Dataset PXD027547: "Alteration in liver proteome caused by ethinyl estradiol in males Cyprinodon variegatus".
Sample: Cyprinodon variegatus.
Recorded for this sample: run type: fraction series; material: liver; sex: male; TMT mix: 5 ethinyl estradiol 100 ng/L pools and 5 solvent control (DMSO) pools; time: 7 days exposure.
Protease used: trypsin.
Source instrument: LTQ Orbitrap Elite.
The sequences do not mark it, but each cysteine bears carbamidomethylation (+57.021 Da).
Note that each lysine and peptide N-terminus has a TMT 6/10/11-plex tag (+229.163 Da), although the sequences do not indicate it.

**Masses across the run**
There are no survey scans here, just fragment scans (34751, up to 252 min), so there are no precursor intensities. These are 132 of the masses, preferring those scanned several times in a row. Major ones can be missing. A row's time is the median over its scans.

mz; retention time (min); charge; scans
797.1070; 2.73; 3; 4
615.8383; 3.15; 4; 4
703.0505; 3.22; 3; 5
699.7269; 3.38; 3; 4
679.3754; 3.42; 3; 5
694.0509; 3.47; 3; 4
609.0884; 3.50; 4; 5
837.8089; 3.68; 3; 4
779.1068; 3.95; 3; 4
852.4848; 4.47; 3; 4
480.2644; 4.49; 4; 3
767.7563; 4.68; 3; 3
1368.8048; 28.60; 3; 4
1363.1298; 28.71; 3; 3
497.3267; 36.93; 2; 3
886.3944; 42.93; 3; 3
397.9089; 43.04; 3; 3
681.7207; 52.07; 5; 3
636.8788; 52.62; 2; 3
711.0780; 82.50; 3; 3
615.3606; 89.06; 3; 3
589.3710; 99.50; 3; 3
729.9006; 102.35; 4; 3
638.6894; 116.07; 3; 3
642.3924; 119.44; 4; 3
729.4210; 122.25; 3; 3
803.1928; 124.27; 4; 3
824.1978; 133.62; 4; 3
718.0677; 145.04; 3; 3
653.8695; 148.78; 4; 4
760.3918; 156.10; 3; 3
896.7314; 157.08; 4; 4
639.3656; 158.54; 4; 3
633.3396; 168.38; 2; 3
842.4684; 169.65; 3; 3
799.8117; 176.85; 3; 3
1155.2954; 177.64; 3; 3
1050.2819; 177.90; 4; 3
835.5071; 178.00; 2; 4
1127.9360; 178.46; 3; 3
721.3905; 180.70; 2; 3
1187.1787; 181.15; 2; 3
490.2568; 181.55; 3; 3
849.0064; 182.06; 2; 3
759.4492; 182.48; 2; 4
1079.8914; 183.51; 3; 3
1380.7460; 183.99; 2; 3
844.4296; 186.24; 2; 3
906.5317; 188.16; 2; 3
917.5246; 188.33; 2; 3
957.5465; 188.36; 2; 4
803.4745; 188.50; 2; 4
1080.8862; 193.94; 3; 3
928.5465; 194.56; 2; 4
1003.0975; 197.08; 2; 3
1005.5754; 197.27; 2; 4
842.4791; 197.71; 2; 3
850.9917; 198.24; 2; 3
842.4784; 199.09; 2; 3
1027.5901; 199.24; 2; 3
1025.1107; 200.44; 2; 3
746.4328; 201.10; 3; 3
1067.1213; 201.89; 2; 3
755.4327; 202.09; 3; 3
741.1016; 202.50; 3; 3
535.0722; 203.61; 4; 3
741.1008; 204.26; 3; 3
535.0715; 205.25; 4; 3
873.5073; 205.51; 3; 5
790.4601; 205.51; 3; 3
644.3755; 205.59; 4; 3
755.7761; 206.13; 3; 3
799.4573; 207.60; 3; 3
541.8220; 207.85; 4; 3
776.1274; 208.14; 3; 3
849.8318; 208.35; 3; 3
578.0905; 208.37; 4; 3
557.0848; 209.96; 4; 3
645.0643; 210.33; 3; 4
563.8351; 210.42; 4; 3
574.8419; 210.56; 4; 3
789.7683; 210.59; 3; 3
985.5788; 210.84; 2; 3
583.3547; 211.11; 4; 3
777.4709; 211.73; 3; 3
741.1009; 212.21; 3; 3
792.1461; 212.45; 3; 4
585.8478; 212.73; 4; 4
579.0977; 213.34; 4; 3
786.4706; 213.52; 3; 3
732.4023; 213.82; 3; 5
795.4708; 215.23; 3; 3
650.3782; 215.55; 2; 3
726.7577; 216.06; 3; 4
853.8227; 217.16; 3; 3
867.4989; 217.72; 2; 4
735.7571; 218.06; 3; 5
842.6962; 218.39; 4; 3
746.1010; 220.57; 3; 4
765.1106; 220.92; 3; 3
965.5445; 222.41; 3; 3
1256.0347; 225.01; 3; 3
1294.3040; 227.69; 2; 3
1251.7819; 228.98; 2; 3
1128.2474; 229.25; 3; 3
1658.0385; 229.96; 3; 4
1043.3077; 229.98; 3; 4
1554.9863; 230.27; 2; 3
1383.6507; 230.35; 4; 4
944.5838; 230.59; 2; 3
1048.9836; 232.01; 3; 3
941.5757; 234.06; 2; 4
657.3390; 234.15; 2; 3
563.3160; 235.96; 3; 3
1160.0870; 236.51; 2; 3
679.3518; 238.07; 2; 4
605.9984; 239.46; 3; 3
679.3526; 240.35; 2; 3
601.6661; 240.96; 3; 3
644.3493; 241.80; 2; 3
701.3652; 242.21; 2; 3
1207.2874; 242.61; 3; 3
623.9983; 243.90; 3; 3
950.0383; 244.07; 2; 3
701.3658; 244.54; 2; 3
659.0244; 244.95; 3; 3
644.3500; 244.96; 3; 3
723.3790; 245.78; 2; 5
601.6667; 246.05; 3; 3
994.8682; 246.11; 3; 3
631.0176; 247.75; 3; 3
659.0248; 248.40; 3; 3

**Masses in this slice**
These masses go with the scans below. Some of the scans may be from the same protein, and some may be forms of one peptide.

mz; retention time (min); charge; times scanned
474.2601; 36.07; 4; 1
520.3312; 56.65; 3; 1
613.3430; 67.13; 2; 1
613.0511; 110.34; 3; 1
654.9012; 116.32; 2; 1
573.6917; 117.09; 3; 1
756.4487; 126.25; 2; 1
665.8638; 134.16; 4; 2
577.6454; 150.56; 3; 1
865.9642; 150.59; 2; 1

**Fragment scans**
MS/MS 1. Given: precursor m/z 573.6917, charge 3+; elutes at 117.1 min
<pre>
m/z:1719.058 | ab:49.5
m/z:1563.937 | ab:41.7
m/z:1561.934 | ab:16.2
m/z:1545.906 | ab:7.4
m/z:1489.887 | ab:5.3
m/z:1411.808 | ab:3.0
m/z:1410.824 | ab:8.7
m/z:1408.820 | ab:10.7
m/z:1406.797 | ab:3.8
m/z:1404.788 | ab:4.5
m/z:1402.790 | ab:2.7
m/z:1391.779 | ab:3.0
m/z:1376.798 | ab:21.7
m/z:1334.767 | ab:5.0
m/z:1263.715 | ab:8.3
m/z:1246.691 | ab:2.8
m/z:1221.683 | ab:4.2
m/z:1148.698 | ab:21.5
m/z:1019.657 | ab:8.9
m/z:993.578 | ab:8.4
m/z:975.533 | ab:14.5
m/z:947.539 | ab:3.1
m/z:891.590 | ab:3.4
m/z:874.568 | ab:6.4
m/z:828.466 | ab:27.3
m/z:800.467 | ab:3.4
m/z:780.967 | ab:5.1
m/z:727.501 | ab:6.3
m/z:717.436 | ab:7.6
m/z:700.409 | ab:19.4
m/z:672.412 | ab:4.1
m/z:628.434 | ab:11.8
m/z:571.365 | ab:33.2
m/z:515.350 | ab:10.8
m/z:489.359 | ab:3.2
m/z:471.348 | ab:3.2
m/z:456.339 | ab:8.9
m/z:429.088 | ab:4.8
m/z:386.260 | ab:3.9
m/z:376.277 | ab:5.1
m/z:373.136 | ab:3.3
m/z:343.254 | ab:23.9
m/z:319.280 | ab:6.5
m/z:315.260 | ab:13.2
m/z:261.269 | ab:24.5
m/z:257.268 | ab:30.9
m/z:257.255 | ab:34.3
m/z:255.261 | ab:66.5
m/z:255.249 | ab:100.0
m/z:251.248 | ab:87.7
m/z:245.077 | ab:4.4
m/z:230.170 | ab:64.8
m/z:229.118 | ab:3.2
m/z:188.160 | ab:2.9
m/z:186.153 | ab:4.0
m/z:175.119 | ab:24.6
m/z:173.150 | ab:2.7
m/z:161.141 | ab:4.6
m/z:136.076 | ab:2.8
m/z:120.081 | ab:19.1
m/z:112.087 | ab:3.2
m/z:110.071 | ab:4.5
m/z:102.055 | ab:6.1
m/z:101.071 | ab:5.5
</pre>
Marked peaks: 175.119 (y(1) +R), 891.590 (y(5)), 1019.657 (y(6) +Q), 1148.698 (y(7) +E), 1263.715 (y(8) +D), 1376.798 (y(9) +I), 343.254 (b(1) +I), 456.339 (b(2) +I), 571.365 (b(3) +D), 700.409 (b(4) +E), 828.466 (b(5) +Q), 975.533 (b(6) +F), 515.350 (y(2)-NH3), 628.434 (y(3)-NH3), 727.501 (y(4)-NH3), 874.568 (y(5)-NH3), 1246.691 (y(8)-NH3), 315.260 (a(1)), 672.412 (a(4)), 800.467 (a(5)), 947.539 (a(6)), 1719.058 (p), 373.136 (int(DEQ)), 101.071 (imm. Q), 102.055 (imm. E), 112.087 (imm. R-NH3), 120.081 (imm. F), 230.170 (cleaved tag)
Best match: IIDEQFVLKR (firm)
Protein: Very long-chain specific acyl-CoA dehydrogenase, mitochondrial (A0A3Q2CGW1)

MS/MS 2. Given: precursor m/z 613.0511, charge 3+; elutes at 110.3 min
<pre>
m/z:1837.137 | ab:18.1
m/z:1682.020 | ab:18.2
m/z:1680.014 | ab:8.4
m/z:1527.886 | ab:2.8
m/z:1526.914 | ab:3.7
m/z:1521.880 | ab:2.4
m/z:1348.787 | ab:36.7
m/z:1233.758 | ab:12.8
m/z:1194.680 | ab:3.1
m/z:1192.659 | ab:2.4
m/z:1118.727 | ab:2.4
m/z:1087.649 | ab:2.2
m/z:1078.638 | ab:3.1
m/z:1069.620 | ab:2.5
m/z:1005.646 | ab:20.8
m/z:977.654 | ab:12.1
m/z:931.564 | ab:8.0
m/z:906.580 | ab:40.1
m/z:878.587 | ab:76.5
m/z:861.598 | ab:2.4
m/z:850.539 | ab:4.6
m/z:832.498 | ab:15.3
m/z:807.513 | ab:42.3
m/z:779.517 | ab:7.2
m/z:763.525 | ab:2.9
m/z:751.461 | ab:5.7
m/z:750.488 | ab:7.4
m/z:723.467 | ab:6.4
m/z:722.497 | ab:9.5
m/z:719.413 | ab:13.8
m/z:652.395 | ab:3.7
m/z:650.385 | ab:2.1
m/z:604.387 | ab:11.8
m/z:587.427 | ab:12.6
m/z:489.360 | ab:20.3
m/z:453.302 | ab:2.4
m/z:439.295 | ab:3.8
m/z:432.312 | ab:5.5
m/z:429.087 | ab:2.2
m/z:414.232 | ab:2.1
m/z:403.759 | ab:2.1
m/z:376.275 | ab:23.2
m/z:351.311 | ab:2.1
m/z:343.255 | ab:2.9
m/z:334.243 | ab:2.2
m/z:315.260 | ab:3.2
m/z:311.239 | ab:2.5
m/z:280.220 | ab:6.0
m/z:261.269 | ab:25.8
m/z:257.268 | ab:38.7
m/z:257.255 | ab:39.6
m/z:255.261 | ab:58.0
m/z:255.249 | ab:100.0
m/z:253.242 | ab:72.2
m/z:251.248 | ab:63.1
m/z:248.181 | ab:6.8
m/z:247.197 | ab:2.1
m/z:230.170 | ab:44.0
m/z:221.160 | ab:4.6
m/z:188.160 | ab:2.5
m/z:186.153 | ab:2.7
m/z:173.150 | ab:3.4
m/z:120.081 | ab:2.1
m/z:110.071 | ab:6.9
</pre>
Marked peaks: 376.275 (y(1) +K), 489.360 (y(2) +I), 604.387 (y(3) +D), 719.413 (y(4) +D), 832.498 (y(5) +L), 931.564 (y(6) +V), 1087.649 (y(8) +GV), 587.427 (b(1) +K), 750.488 (b(2) +Y), 807.513 (b(3) +G), 906.580 (b(4) +V), 1005.646 (b(5) +V), 1118.727 (b(6) +L), 1233.758 (b(7) +D), 1348.787 (b(8) +D), 722.497 (a(2)), 779.517 (a(3)), 878.587 (a(4)), 977.654 (a(5)), 1837.137 (p), 230.170 (cleaved tag)
Best match: KYGVVLDDIK (firm)
Protein: Coatomer subunit epsilon (A0A3Q2G5P0)

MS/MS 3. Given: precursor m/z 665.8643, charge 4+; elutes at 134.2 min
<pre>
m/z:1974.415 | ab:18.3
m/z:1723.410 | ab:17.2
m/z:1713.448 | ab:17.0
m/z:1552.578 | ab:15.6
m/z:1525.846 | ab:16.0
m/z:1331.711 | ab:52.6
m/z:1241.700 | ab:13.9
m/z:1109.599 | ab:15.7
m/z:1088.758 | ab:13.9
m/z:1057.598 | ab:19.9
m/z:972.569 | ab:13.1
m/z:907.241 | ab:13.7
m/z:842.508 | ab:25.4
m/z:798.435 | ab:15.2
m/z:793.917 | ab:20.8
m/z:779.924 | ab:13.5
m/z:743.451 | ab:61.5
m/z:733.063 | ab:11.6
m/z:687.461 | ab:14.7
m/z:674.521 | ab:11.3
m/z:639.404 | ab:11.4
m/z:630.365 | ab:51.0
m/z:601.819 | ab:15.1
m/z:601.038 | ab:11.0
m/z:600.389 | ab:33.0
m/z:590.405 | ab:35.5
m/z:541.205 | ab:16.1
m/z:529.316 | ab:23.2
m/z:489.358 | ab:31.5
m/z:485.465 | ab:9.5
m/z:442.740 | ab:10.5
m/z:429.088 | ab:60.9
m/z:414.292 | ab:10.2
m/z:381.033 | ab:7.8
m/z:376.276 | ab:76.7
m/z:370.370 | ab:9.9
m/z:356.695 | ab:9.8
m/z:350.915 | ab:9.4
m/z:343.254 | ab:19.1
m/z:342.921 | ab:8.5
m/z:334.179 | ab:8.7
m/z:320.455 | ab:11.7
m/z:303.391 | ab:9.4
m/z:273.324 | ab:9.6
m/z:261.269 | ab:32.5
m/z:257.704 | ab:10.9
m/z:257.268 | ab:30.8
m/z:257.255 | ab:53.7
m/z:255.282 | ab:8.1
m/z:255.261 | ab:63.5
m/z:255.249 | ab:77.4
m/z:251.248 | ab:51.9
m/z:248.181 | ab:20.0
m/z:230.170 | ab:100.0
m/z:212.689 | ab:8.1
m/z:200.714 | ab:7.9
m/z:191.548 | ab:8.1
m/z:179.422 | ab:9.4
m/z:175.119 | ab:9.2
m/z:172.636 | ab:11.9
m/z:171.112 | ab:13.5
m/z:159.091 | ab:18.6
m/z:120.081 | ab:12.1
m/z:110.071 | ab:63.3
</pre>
Marked peaks: 376.276 (y(1) +K), 489.358 (y(2) +L), 590.405 (y(3) +T), 687.461 (y(4) +P), 414.292 (b(2) +AI), 529.316 (b(3) +D), 630.365 (b(4) +T), 743.451 (b(5) +L), 842.508 (b(6) +V), 1057.598 (b(8) +SQ), 793.917 (b(13)^2), 110.071 (imm. H), 120.081 (imm. F), 230.170 (cleaved tag)
Best match: AIDTLVSQFHSASADNSPTLK (firm)
Protein: Protein S100-A14-like (A0A3Q2EJB7)

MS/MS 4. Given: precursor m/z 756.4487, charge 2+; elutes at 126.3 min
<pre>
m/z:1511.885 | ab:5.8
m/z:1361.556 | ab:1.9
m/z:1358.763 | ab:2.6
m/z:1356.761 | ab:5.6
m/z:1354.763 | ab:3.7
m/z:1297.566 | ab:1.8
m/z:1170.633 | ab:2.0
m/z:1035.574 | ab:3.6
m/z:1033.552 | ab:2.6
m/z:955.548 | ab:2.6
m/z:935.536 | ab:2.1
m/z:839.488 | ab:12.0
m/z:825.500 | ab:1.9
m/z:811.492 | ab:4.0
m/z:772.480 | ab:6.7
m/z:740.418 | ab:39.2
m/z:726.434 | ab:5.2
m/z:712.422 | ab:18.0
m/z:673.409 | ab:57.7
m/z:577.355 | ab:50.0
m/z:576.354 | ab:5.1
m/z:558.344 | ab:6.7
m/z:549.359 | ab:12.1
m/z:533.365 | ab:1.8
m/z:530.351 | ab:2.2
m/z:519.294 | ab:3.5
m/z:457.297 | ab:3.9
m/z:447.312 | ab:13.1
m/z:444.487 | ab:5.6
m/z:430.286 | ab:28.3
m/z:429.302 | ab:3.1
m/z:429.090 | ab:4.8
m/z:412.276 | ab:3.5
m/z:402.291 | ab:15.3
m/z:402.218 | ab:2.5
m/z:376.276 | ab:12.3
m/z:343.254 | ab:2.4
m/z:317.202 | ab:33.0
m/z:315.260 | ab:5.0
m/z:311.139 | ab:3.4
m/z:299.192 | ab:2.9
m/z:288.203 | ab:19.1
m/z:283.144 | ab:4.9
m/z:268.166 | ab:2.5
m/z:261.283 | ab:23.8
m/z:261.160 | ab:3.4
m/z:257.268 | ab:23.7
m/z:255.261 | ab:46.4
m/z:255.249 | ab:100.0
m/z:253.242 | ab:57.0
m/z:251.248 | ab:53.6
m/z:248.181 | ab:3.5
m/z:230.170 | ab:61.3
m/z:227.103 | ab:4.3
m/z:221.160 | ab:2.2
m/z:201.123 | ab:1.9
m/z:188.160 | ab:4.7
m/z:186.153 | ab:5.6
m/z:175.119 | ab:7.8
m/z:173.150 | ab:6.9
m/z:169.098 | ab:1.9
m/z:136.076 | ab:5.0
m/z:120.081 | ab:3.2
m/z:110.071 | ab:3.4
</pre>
Marked peaks: 376.276 (y(1) +K), 447.312 (y(2) +A), 576.354 (y(3) +E), 673.409 (y(4) +P), 772.480 (y(5) +V), 935.536 (y(6) +Y), 317.202 (b(1) +S), 430.286 (b(2) +I), 577.355 (b(3) +F), 740.418 (b(4) +Y), 839.488 (b(5) +V), 429.302 (y(2)-H2O), 558.344 (y(3)-H2O), 412.276 (b(2)-H2O), 402.291 (a(2)), 549.359 (a(3)), 712.422 (a(4)), 811.492 (a(5)), 1511.885 (p), 120.081 (imm. F), 136.076 (imm. Y), 230.170 (cleaved tag)
Best match: SIFYVPEAK (firm)
Protein: Heat shock protein 75 kDa, mitochondrial (A0A3Q2FGD8)

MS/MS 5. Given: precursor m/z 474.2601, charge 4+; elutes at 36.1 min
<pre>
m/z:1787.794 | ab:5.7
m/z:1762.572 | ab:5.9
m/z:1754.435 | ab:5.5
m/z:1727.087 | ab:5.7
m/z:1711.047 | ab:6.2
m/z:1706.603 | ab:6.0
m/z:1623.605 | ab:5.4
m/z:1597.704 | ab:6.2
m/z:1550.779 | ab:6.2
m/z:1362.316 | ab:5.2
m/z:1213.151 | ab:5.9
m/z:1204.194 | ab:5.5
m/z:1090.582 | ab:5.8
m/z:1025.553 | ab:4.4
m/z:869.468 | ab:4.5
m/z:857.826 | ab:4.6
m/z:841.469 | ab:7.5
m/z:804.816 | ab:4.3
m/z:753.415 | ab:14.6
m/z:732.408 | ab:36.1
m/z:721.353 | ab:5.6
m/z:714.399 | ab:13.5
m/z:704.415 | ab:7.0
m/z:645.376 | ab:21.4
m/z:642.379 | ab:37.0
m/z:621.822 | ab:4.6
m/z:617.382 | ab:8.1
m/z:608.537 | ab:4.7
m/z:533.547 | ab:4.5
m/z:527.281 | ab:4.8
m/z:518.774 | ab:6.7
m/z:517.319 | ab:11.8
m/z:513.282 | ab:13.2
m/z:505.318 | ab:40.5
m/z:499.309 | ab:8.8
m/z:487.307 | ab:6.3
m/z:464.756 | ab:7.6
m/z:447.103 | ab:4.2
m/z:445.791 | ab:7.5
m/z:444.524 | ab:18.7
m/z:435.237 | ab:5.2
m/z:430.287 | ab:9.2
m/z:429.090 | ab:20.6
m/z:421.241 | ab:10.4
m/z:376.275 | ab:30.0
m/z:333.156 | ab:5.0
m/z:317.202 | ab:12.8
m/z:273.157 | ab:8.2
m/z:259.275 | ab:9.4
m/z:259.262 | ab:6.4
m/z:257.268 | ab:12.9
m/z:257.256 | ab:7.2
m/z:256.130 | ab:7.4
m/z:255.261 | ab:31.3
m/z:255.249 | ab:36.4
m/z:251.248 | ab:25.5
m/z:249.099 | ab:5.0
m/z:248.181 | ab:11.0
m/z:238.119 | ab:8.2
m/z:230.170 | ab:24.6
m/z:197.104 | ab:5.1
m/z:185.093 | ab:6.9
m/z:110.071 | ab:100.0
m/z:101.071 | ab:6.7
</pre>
Marked peaks: 376.275 (y(1) +K), 505.318 (y(2) +E), 642.379 (y(3) +H), 841.469 (y(5) +AQ), 421.241 (y(5)^2), 464.756 (y(6)^2 +S), 1025.553 (y(7) +P), 513.282 (y(7)^2), 317.202 (b(1) +S), 430.287 (b(2) +L), 517.319 (b(3) +S), 645.376 (b(4) +Q), 732.408 (b(5) +S), 869.468 (b(6) +H), 435.237 (b(6)^2), 527.281 (b(8)^2 +PS), 487.307 (y(2)-H2O), 753.415 (y(4)-NH3), 499.309 (b(3)-H2O), 714.399 (b(5)-H2O), 617.382 (a(4)), 704.415 (a(5)), 185.093 (int(PS)), 238.119 (int(PSA-H2O)), 256.130 (int(PSA)), 101.071 (imm. Q), 110.071 (imm. H), 230.170 (cleaved tag)
Best match: SLSQSHPSAQHEK (firm)
Protein: Very long-chain specific acyl-CoA dehydrogenase, mitochondrial (A0A3Q2CGW1)

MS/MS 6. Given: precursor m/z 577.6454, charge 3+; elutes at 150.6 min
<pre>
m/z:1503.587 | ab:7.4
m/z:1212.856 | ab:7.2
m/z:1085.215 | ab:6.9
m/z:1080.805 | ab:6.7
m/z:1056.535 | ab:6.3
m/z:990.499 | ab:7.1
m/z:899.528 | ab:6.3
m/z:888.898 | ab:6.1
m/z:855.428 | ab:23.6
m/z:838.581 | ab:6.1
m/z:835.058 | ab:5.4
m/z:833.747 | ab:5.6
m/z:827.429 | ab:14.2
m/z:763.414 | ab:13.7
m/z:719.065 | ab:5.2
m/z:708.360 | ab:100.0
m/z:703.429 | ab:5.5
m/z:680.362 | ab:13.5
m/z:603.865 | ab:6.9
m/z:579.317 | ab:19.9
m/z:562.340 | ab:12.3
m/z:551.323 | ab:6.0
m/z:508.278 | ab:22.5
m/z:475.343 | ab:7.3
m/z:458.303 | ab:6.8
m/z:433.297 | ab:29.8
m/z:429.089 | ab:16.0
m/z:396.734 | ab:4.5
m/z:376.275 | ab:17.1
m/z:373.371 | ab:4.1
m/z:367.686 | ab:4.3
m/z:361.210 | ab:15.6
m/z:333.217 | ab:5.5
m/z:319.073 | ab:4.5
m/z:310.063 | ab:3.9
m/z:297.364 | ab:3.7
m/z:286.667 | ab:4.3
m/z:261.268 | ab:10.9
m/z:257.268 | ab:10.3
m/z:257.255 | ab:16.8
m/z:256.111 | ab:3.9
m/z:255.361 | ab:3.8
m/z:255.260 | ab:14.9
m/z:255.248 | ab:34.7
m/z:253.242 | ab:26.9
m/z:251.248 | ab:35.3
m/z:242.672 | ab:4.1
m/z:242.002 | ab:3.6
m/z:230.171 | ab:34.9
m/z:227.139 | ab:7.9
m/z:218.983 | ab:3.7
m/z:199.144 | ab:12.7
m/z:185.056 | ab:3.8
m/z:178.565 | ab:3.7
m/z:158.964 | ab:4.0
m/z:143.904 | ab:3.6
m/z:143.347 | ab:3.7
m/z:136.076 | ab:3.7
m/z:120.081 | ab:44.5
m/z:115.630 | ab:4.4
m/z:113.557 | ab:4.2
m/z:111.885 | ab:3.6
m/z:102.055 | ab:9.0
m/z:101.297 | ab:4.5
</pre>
Marked peaks: 376.275 (y(1) +K), 433.297 (y(2) +G), 562.340 (y(3) +E), 763.414 (y(5) +SN), 361.210 (b(1) +M), 508.278 (b(2) +F), 579.317 (b(3) +A), 708.360 (b(4) +E), 855.428 (b(5) +F), 333.217 (a(1)), 551.323 (a(3)), 680.362 (a(4)), 827.429 (a(5)), 102.055 (imm. E), 120.081 (imm. F), 230.171 (cleaved tag)
Best match: MFAEFLSNEGK (firm)
Protein: Coatomer subunit epsilon (A0A3Q2G5P0)

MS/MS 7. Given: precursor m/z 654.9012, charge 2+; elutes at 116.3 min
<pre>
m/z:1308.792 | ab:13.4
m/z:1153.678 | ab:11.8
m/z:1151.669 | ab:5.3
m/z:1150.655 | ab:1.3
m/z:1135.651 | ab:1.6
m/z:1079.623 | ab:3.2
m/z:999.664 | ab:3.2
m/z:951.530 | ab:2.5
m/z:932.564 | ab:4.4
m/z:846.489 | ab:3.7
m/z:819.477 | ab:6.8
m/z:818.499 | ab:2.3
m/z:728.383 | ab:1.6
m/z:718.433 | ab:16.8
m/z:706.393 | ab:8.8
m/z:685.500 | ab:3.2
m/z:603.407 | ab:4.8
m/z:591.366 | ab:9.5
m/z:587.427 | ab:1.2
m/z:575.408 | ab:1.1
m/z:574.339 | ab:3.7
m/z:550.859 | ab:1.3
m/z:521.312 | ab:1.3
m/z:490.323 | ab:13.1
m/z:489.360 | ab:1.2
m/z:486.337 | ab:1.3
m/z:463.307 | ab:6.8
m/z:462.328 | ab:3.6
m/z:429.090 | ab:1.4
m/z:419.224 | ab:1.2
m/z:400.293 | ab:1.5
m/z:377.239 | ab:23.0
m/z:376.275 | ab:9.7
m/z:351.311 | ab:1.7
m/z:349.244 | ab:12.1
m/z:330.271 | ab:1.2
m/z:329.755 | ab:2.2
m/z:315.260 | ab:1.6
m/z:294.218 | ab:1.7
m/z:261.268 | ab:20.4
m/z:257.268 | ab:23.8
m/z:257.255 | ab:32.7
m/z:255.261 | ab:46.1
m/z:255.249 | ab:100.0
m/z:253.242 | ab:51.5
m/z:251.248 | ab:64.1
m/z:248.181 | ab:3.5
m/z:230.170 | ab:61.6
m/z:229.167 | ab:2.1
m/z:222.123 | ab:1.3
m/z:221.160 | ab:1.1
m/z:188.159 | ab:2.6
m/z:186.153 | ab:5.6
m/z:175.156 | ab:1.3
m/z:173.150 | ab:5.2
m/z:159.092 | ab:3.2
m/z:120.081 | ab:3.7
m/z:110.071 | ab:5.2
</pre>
Marked peaks: 376.275 (y(1) +K), 463.307 (y(2) +S), 591.366 (y(3) +Q), 706.393 (y(4) +D), 819.477 (y(5) +L), 932.564 (y(6) +L), 377.239 (b(1) +F), 490.323 (b(2) +L), 603.407 (b(3) +L), 718.433 (b(4) +D), 846.489 (b(5) +Q), 574.339 (y(3)-NH3), 349.244 (a(1)), 462.328 (a(2)), 575.408 (a(3)), 818.499 (a(5)), 1308.792 (p), 120.081 (imm. F), 230.170 (cleaved tag)
Best match: FLLDQSK (firm)
Protein: Heat shock protein 75 kDa, mitochondrial (A0A3Q2FGD8)

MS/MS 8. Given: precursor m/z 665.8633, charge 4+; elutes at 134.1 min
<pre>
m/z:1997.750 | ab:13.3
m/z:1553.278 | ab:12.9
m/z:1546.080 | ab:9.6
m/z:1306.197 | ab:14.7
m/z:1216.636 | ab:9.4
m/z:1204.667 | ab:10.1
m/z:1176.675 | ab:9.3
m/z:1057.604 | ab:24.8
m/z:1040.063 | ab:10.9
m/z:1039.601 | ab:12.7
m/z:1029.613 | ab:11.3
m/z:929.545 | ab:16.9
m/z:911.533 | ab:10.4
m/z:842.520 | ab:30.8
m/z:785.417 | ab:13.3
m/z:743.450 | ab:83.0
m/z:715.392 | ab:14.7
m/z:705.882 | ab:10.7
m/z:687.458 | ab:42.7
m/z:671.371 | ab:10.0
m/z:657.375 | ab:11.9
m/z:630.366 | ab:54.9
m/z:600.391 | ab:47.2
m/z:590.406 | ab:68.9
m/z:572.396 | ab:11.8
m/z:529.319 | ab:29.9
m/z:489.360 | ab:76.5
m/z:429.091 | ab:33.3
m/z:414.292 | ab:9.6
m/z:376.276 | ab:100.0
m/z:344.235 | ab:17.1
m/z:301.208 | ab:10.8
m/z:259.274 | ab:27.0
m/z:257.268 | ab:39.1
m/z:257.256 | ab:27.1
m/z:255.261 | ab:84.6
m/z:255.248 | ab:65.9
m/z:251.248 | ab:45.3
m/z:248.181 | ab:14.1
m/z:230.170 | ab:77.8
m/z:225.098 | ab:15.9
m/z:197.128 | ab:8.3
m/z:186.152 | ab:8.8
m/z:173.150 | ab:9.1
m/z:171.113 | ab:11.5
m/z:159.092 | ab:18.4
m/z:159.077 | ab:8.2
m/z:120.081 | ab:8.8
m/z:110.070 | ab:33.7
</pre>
The same precursor as scan 3 and at about the same time. Recurring here: scan 3's b(4), b(5), b(6), b(8), y(1), y(2), y(3) and y(4).
Marked peaks: 376.276 (y(1) +K), 489.360 (y(2) +L), 590.406 (y(3) +T), 687.458 (y(4) +P), 344.235 (y(4)^2), 301.208 (b(1) +A), 414.292 (b(2) +I), 529.319 (b(3) +D), 630.366 (b(4) +T), 743.450 (b(5) +L), 842.520 (b(6) +V), 929.545 (b(7) +S), 1057.604 (b(8) +Q), 1204.667 (b(9) +F), 671.371 (b(10)^2 +H), 572.396 (y(3)-H2O), 911.533 (b(7)-H2O), 1039.601 (b(8)-H2O), 705.882 (b(11)-H2O^2), 785.417 (b(13)-NH3^2), 1029.613 (a(8)), 1176.675 (a(9)), 159.077 (int(SA)), 225.098 (int(HS)), 110.070 (imm. H), 120.081 (imm. F), 230.170 (cleaved tag)
Best match: AIDTLVSQFHSASADNSPTLK (firm)
Protein: Protein S100-A14-like (A0A3Q2EJB7)

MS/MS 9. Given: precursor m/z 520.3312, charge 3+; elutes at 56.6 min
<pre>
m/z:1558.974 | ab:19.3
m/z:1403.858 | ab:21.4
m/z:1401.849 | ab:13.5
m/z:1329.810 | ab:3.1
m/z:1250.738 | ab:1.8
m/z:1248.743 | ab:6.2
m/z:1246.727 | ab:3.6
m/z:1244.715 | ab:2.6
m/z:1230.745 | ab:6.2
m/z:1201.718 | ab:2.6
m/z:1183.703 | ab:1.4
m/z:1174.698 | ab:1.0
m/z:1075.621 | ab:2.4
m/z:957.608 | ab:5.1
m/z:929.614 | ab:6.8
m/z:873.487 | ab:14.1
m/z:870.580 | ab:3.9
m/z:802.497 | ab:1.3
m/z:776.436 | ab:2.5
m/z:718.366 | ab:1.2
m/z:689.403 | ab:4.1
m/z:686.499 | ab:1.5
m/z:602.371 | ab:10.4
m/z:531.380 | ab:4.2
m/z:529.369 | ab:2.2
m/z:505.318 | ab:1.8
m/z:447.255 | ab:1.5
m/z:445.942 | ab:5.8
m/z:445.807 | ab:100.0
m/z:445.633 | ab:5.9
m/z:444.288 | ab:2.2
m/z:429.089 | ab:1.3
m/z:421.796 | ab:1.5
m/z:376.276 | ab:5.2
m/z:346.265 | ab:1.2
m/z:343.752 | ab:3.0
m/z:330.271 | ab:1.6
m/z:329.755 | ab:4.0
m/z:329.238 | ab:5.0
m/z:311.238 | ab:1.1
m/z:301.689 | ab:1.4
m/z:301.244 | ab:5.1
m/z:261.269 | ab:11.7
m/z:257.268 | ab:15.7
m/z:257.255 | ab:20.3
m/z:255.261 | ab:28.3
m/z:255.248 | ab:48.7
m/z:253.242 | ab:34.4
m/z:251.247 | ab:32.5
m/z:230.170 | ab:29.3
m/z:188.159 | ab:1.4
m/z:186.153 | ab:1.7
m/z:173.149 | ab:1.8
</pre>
Marked peaks: 376.276 (y(1) +K), 505.318 (y(2) +E), 602.371 (y(3) +P), 301.689 (y(3)^2), 689.403 (y(4) +S), 776.436 (y(5) +S), 873.487 (y(6) +P), 1230.745 (y(7) +K), 329.238 (b(1) +V), 686.499 (b(2) +K), 343.752 (b(2)^2), 870.580 (b(4) +PS), 957.608 (b(5) +S), 1183.703 (b(7) +PE), 301.244 (a(1)), 929.614 (a(5)), 1558.974 (p), 230.170 (cleaved tag)
Best match: VKPSSPEK (good)
Protein: Coatomer subunit epsilon (A0A3Q2G5P0)

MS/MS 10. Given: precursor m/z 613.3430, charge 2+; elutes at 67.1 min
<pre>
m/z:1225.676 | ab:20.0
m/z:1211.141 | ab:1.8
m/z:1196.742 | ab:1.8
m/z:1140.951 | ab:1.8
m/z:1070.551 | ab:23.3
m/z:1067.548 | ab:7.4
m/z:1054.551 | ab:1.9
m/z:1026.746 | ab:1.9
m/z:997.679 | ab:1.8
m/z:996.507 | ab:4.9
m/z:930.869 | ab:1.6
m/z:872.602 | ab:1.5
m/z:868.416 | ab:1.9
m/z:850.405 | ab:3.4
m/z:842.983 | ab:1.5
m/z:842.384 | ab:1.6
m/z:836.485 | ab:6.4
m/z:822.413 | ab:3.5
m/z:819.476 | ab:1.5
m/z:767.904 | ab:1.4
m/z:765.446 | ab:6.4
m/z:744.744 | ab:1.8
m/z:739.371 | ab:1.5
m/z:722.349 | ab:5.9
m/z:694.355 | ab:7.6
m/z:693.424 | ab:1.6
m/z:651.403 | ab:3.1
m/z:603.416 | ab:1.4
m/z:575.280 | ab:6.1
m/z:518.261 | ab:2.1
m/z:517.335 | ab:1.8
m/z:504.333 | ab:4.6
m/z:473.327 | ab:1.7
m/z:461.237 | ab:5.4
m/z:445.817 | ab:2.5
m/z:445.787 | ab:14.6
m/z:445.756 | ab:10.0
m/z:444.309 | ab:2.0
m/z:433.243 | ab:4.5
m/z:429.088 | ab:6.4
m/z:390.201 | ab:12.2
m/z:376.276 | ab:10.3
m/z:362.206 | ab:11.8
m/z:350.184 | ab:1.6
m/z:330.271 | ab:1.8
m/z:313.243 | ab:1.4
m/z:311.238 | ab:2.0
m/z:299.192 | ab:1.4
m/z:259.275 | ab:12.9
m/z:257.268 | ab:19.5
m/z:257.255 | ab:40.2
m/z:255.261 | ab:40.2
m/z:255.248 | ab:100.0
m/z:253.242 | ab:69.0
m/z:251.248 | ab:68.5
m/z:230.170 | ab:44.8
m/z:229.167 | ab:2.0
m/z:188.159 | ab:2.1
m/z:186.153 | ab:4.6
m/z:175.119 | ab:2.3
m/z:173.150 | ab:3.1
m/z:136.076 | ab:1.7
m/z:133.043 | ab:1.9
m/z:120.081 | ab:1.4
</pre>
Marked peaks: 376.276 (y(1) +K), 504.333 (y(2) +Q), 651.403 (y(3) +F), 765.446 (y(5) +GG), 836.485 (y(6) +A), 390.201 (b(1) +C), 461.237 (b(2) +A), 518.261 (b(3) +G), 575.280 (b(4) +G), 722.349 (b(5) +F), 850.405 (b(6) +Q), 362.206 (a(1)), 433.243 (a(2)), 694.355 (a(5)), 822.413 (a(6)), 1225.676 (p), 120.081 (imm. F), 133.043 (imm. C(cam)), 230.170 (cleaved tag)
Best match: CAGGFQK (good)
Protein: S-formylglutathione hydrolase (A0A3Q2CQT8)

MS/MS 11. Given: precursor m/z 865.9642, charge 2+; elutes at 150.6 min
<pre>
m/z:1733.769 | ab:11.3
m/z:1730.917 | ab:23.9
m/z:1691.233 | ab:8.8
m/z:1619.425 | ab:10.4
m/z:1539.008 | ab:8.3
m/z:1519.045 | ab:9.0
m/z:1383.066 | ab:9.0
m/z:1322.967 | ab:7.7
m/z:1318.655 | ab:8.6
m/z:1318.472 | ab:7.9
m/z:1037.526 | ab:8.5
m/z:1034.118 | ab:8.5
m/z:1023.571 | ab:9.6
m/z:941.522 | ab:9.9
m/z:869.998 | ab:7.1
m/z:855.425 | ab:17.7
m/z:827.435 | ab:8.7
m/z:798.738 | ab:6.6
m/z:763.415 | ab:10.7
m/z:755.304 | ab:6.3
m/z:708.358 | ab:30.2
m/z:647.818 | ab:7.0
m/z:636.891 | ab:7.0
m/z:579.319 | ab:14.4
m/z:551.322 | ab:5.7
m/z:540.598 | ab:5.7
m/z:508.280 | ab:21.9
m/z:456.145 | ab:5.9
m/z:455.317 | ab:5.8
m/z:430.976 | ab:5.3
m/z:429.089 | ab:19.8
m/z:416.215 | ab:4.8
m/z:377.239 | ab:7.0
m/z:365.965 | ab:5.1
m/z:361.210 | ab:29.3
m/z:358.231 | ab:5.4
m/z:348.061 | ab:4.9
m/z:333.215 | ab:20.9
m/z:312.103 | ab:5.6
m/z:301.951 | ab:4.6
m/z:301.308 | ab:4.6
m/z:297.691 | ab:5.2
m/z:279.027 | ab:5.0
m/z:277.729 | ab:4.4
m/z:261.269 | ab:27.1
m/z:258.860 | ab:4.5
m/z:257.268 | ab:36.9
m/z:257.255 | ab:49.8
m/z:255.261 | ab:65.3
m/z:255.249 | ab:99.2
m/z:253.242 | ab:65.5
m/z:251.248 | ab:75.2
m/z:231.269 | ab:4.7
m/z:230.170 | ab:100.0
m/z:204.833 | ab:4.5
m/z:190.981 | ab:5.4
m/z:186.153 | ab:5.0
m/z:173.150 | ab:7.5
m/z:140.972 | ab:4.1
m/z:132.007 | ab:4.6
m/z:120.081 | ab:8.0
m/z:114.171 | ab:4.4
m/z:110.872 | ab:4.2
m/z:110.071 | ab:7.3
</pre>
The same neutral mass as scan 6, at another charge and at about the same time. Shared peaks include scan 6's b(1), b(2), b(3), b(4), b(5) and y(5).
Marked peaks: 763.415 (y(5)), 1023.571 (y(7) +FL), 361.210 (b(1) +M), 508.280 (b(2) +F), 579.319 (b(3) +A), 708.358 (b(4) +E), 855.425 (b(5) +F), 1037.526 (b(7)-H2O), 333.215 (a(1)), 551.322 (a(3)), 827.435 (a(5)), 1730.917 (p), 120.081 (imm. F), 230.170 (cleaved tag)
Best match: MFAEFLSNEGK (firm)
Protein: Coatomer subunit epsilon (A0A3Q2G5P0)

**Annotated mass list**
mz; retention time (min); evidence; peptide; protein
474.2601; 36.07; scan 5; SLSQSHPSAQHEK; Very long-chain specific acyl-CoA dehydrogenase, mitochondrial (A0A3Q2CGW1)
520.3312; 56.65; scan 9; VKPSSPEK; Coatomer subunit epsilon (A0A3Q2G5P0)
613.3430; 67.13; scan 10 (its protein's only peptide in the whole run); CAGGFQK; S-formylglutathione hydrolase (A0A3Q2CQT8) (rests on one peptide)
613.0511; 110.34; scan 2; KYGVVLDDIK; Coatomer subunit epsilon (A0A3Q2G5P0)
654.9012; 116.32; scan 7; FLLDQSK; Heat shock protein 75 kDa, mitochondrial (A0A3Q2FGD8)
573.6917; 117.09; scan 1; IIDEQFVLKR; Very long-chain specific acyl-CoA dehydrogenase, mitochondrial (A0A3Q2CGW1)
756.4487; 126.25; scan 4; SIFYVPEAK; Heat shock protein 75 kDa, mitochondrial (A0A3Q2FGD8)
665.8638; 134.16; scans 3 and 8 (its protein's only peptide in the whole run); AIDTLVSQFHSASADNSPTLK; Protein S100-A14-like (A0A3Q2EJB7) (rests on one peptide)
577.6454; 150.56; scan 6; MFAEFLSNEGK; Coatomer subunit epsilon (A0A3Q2G5P0)
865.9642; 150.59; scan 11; MFAEFLSNEGK; Coatomer subunit epsilon (A0A3Q2G5P0)

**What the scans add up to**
- Scans 1 and 5: 2 peptides of Very long-chain specific acyl-CoA dehydrogenase, mitochondrial (A0A3Q2CGW1). These scans cover residues 562-571 and 592-604 of its 658 residues.
- Scans 2, 6, 9 and 11: 3 peptides of Coatomer subunit epsilon (A0A3Q2G5P0). These scans cover residues 33-40, 57-66 and 78-88 of its 302 residues.
- Scans 4 and 7: 2 peptides of Heat shock protein 75 kDa, mitochondrial (A0A3Q2FGD8). These scans cover residues 303-311 and 387-393 of its 666 residues.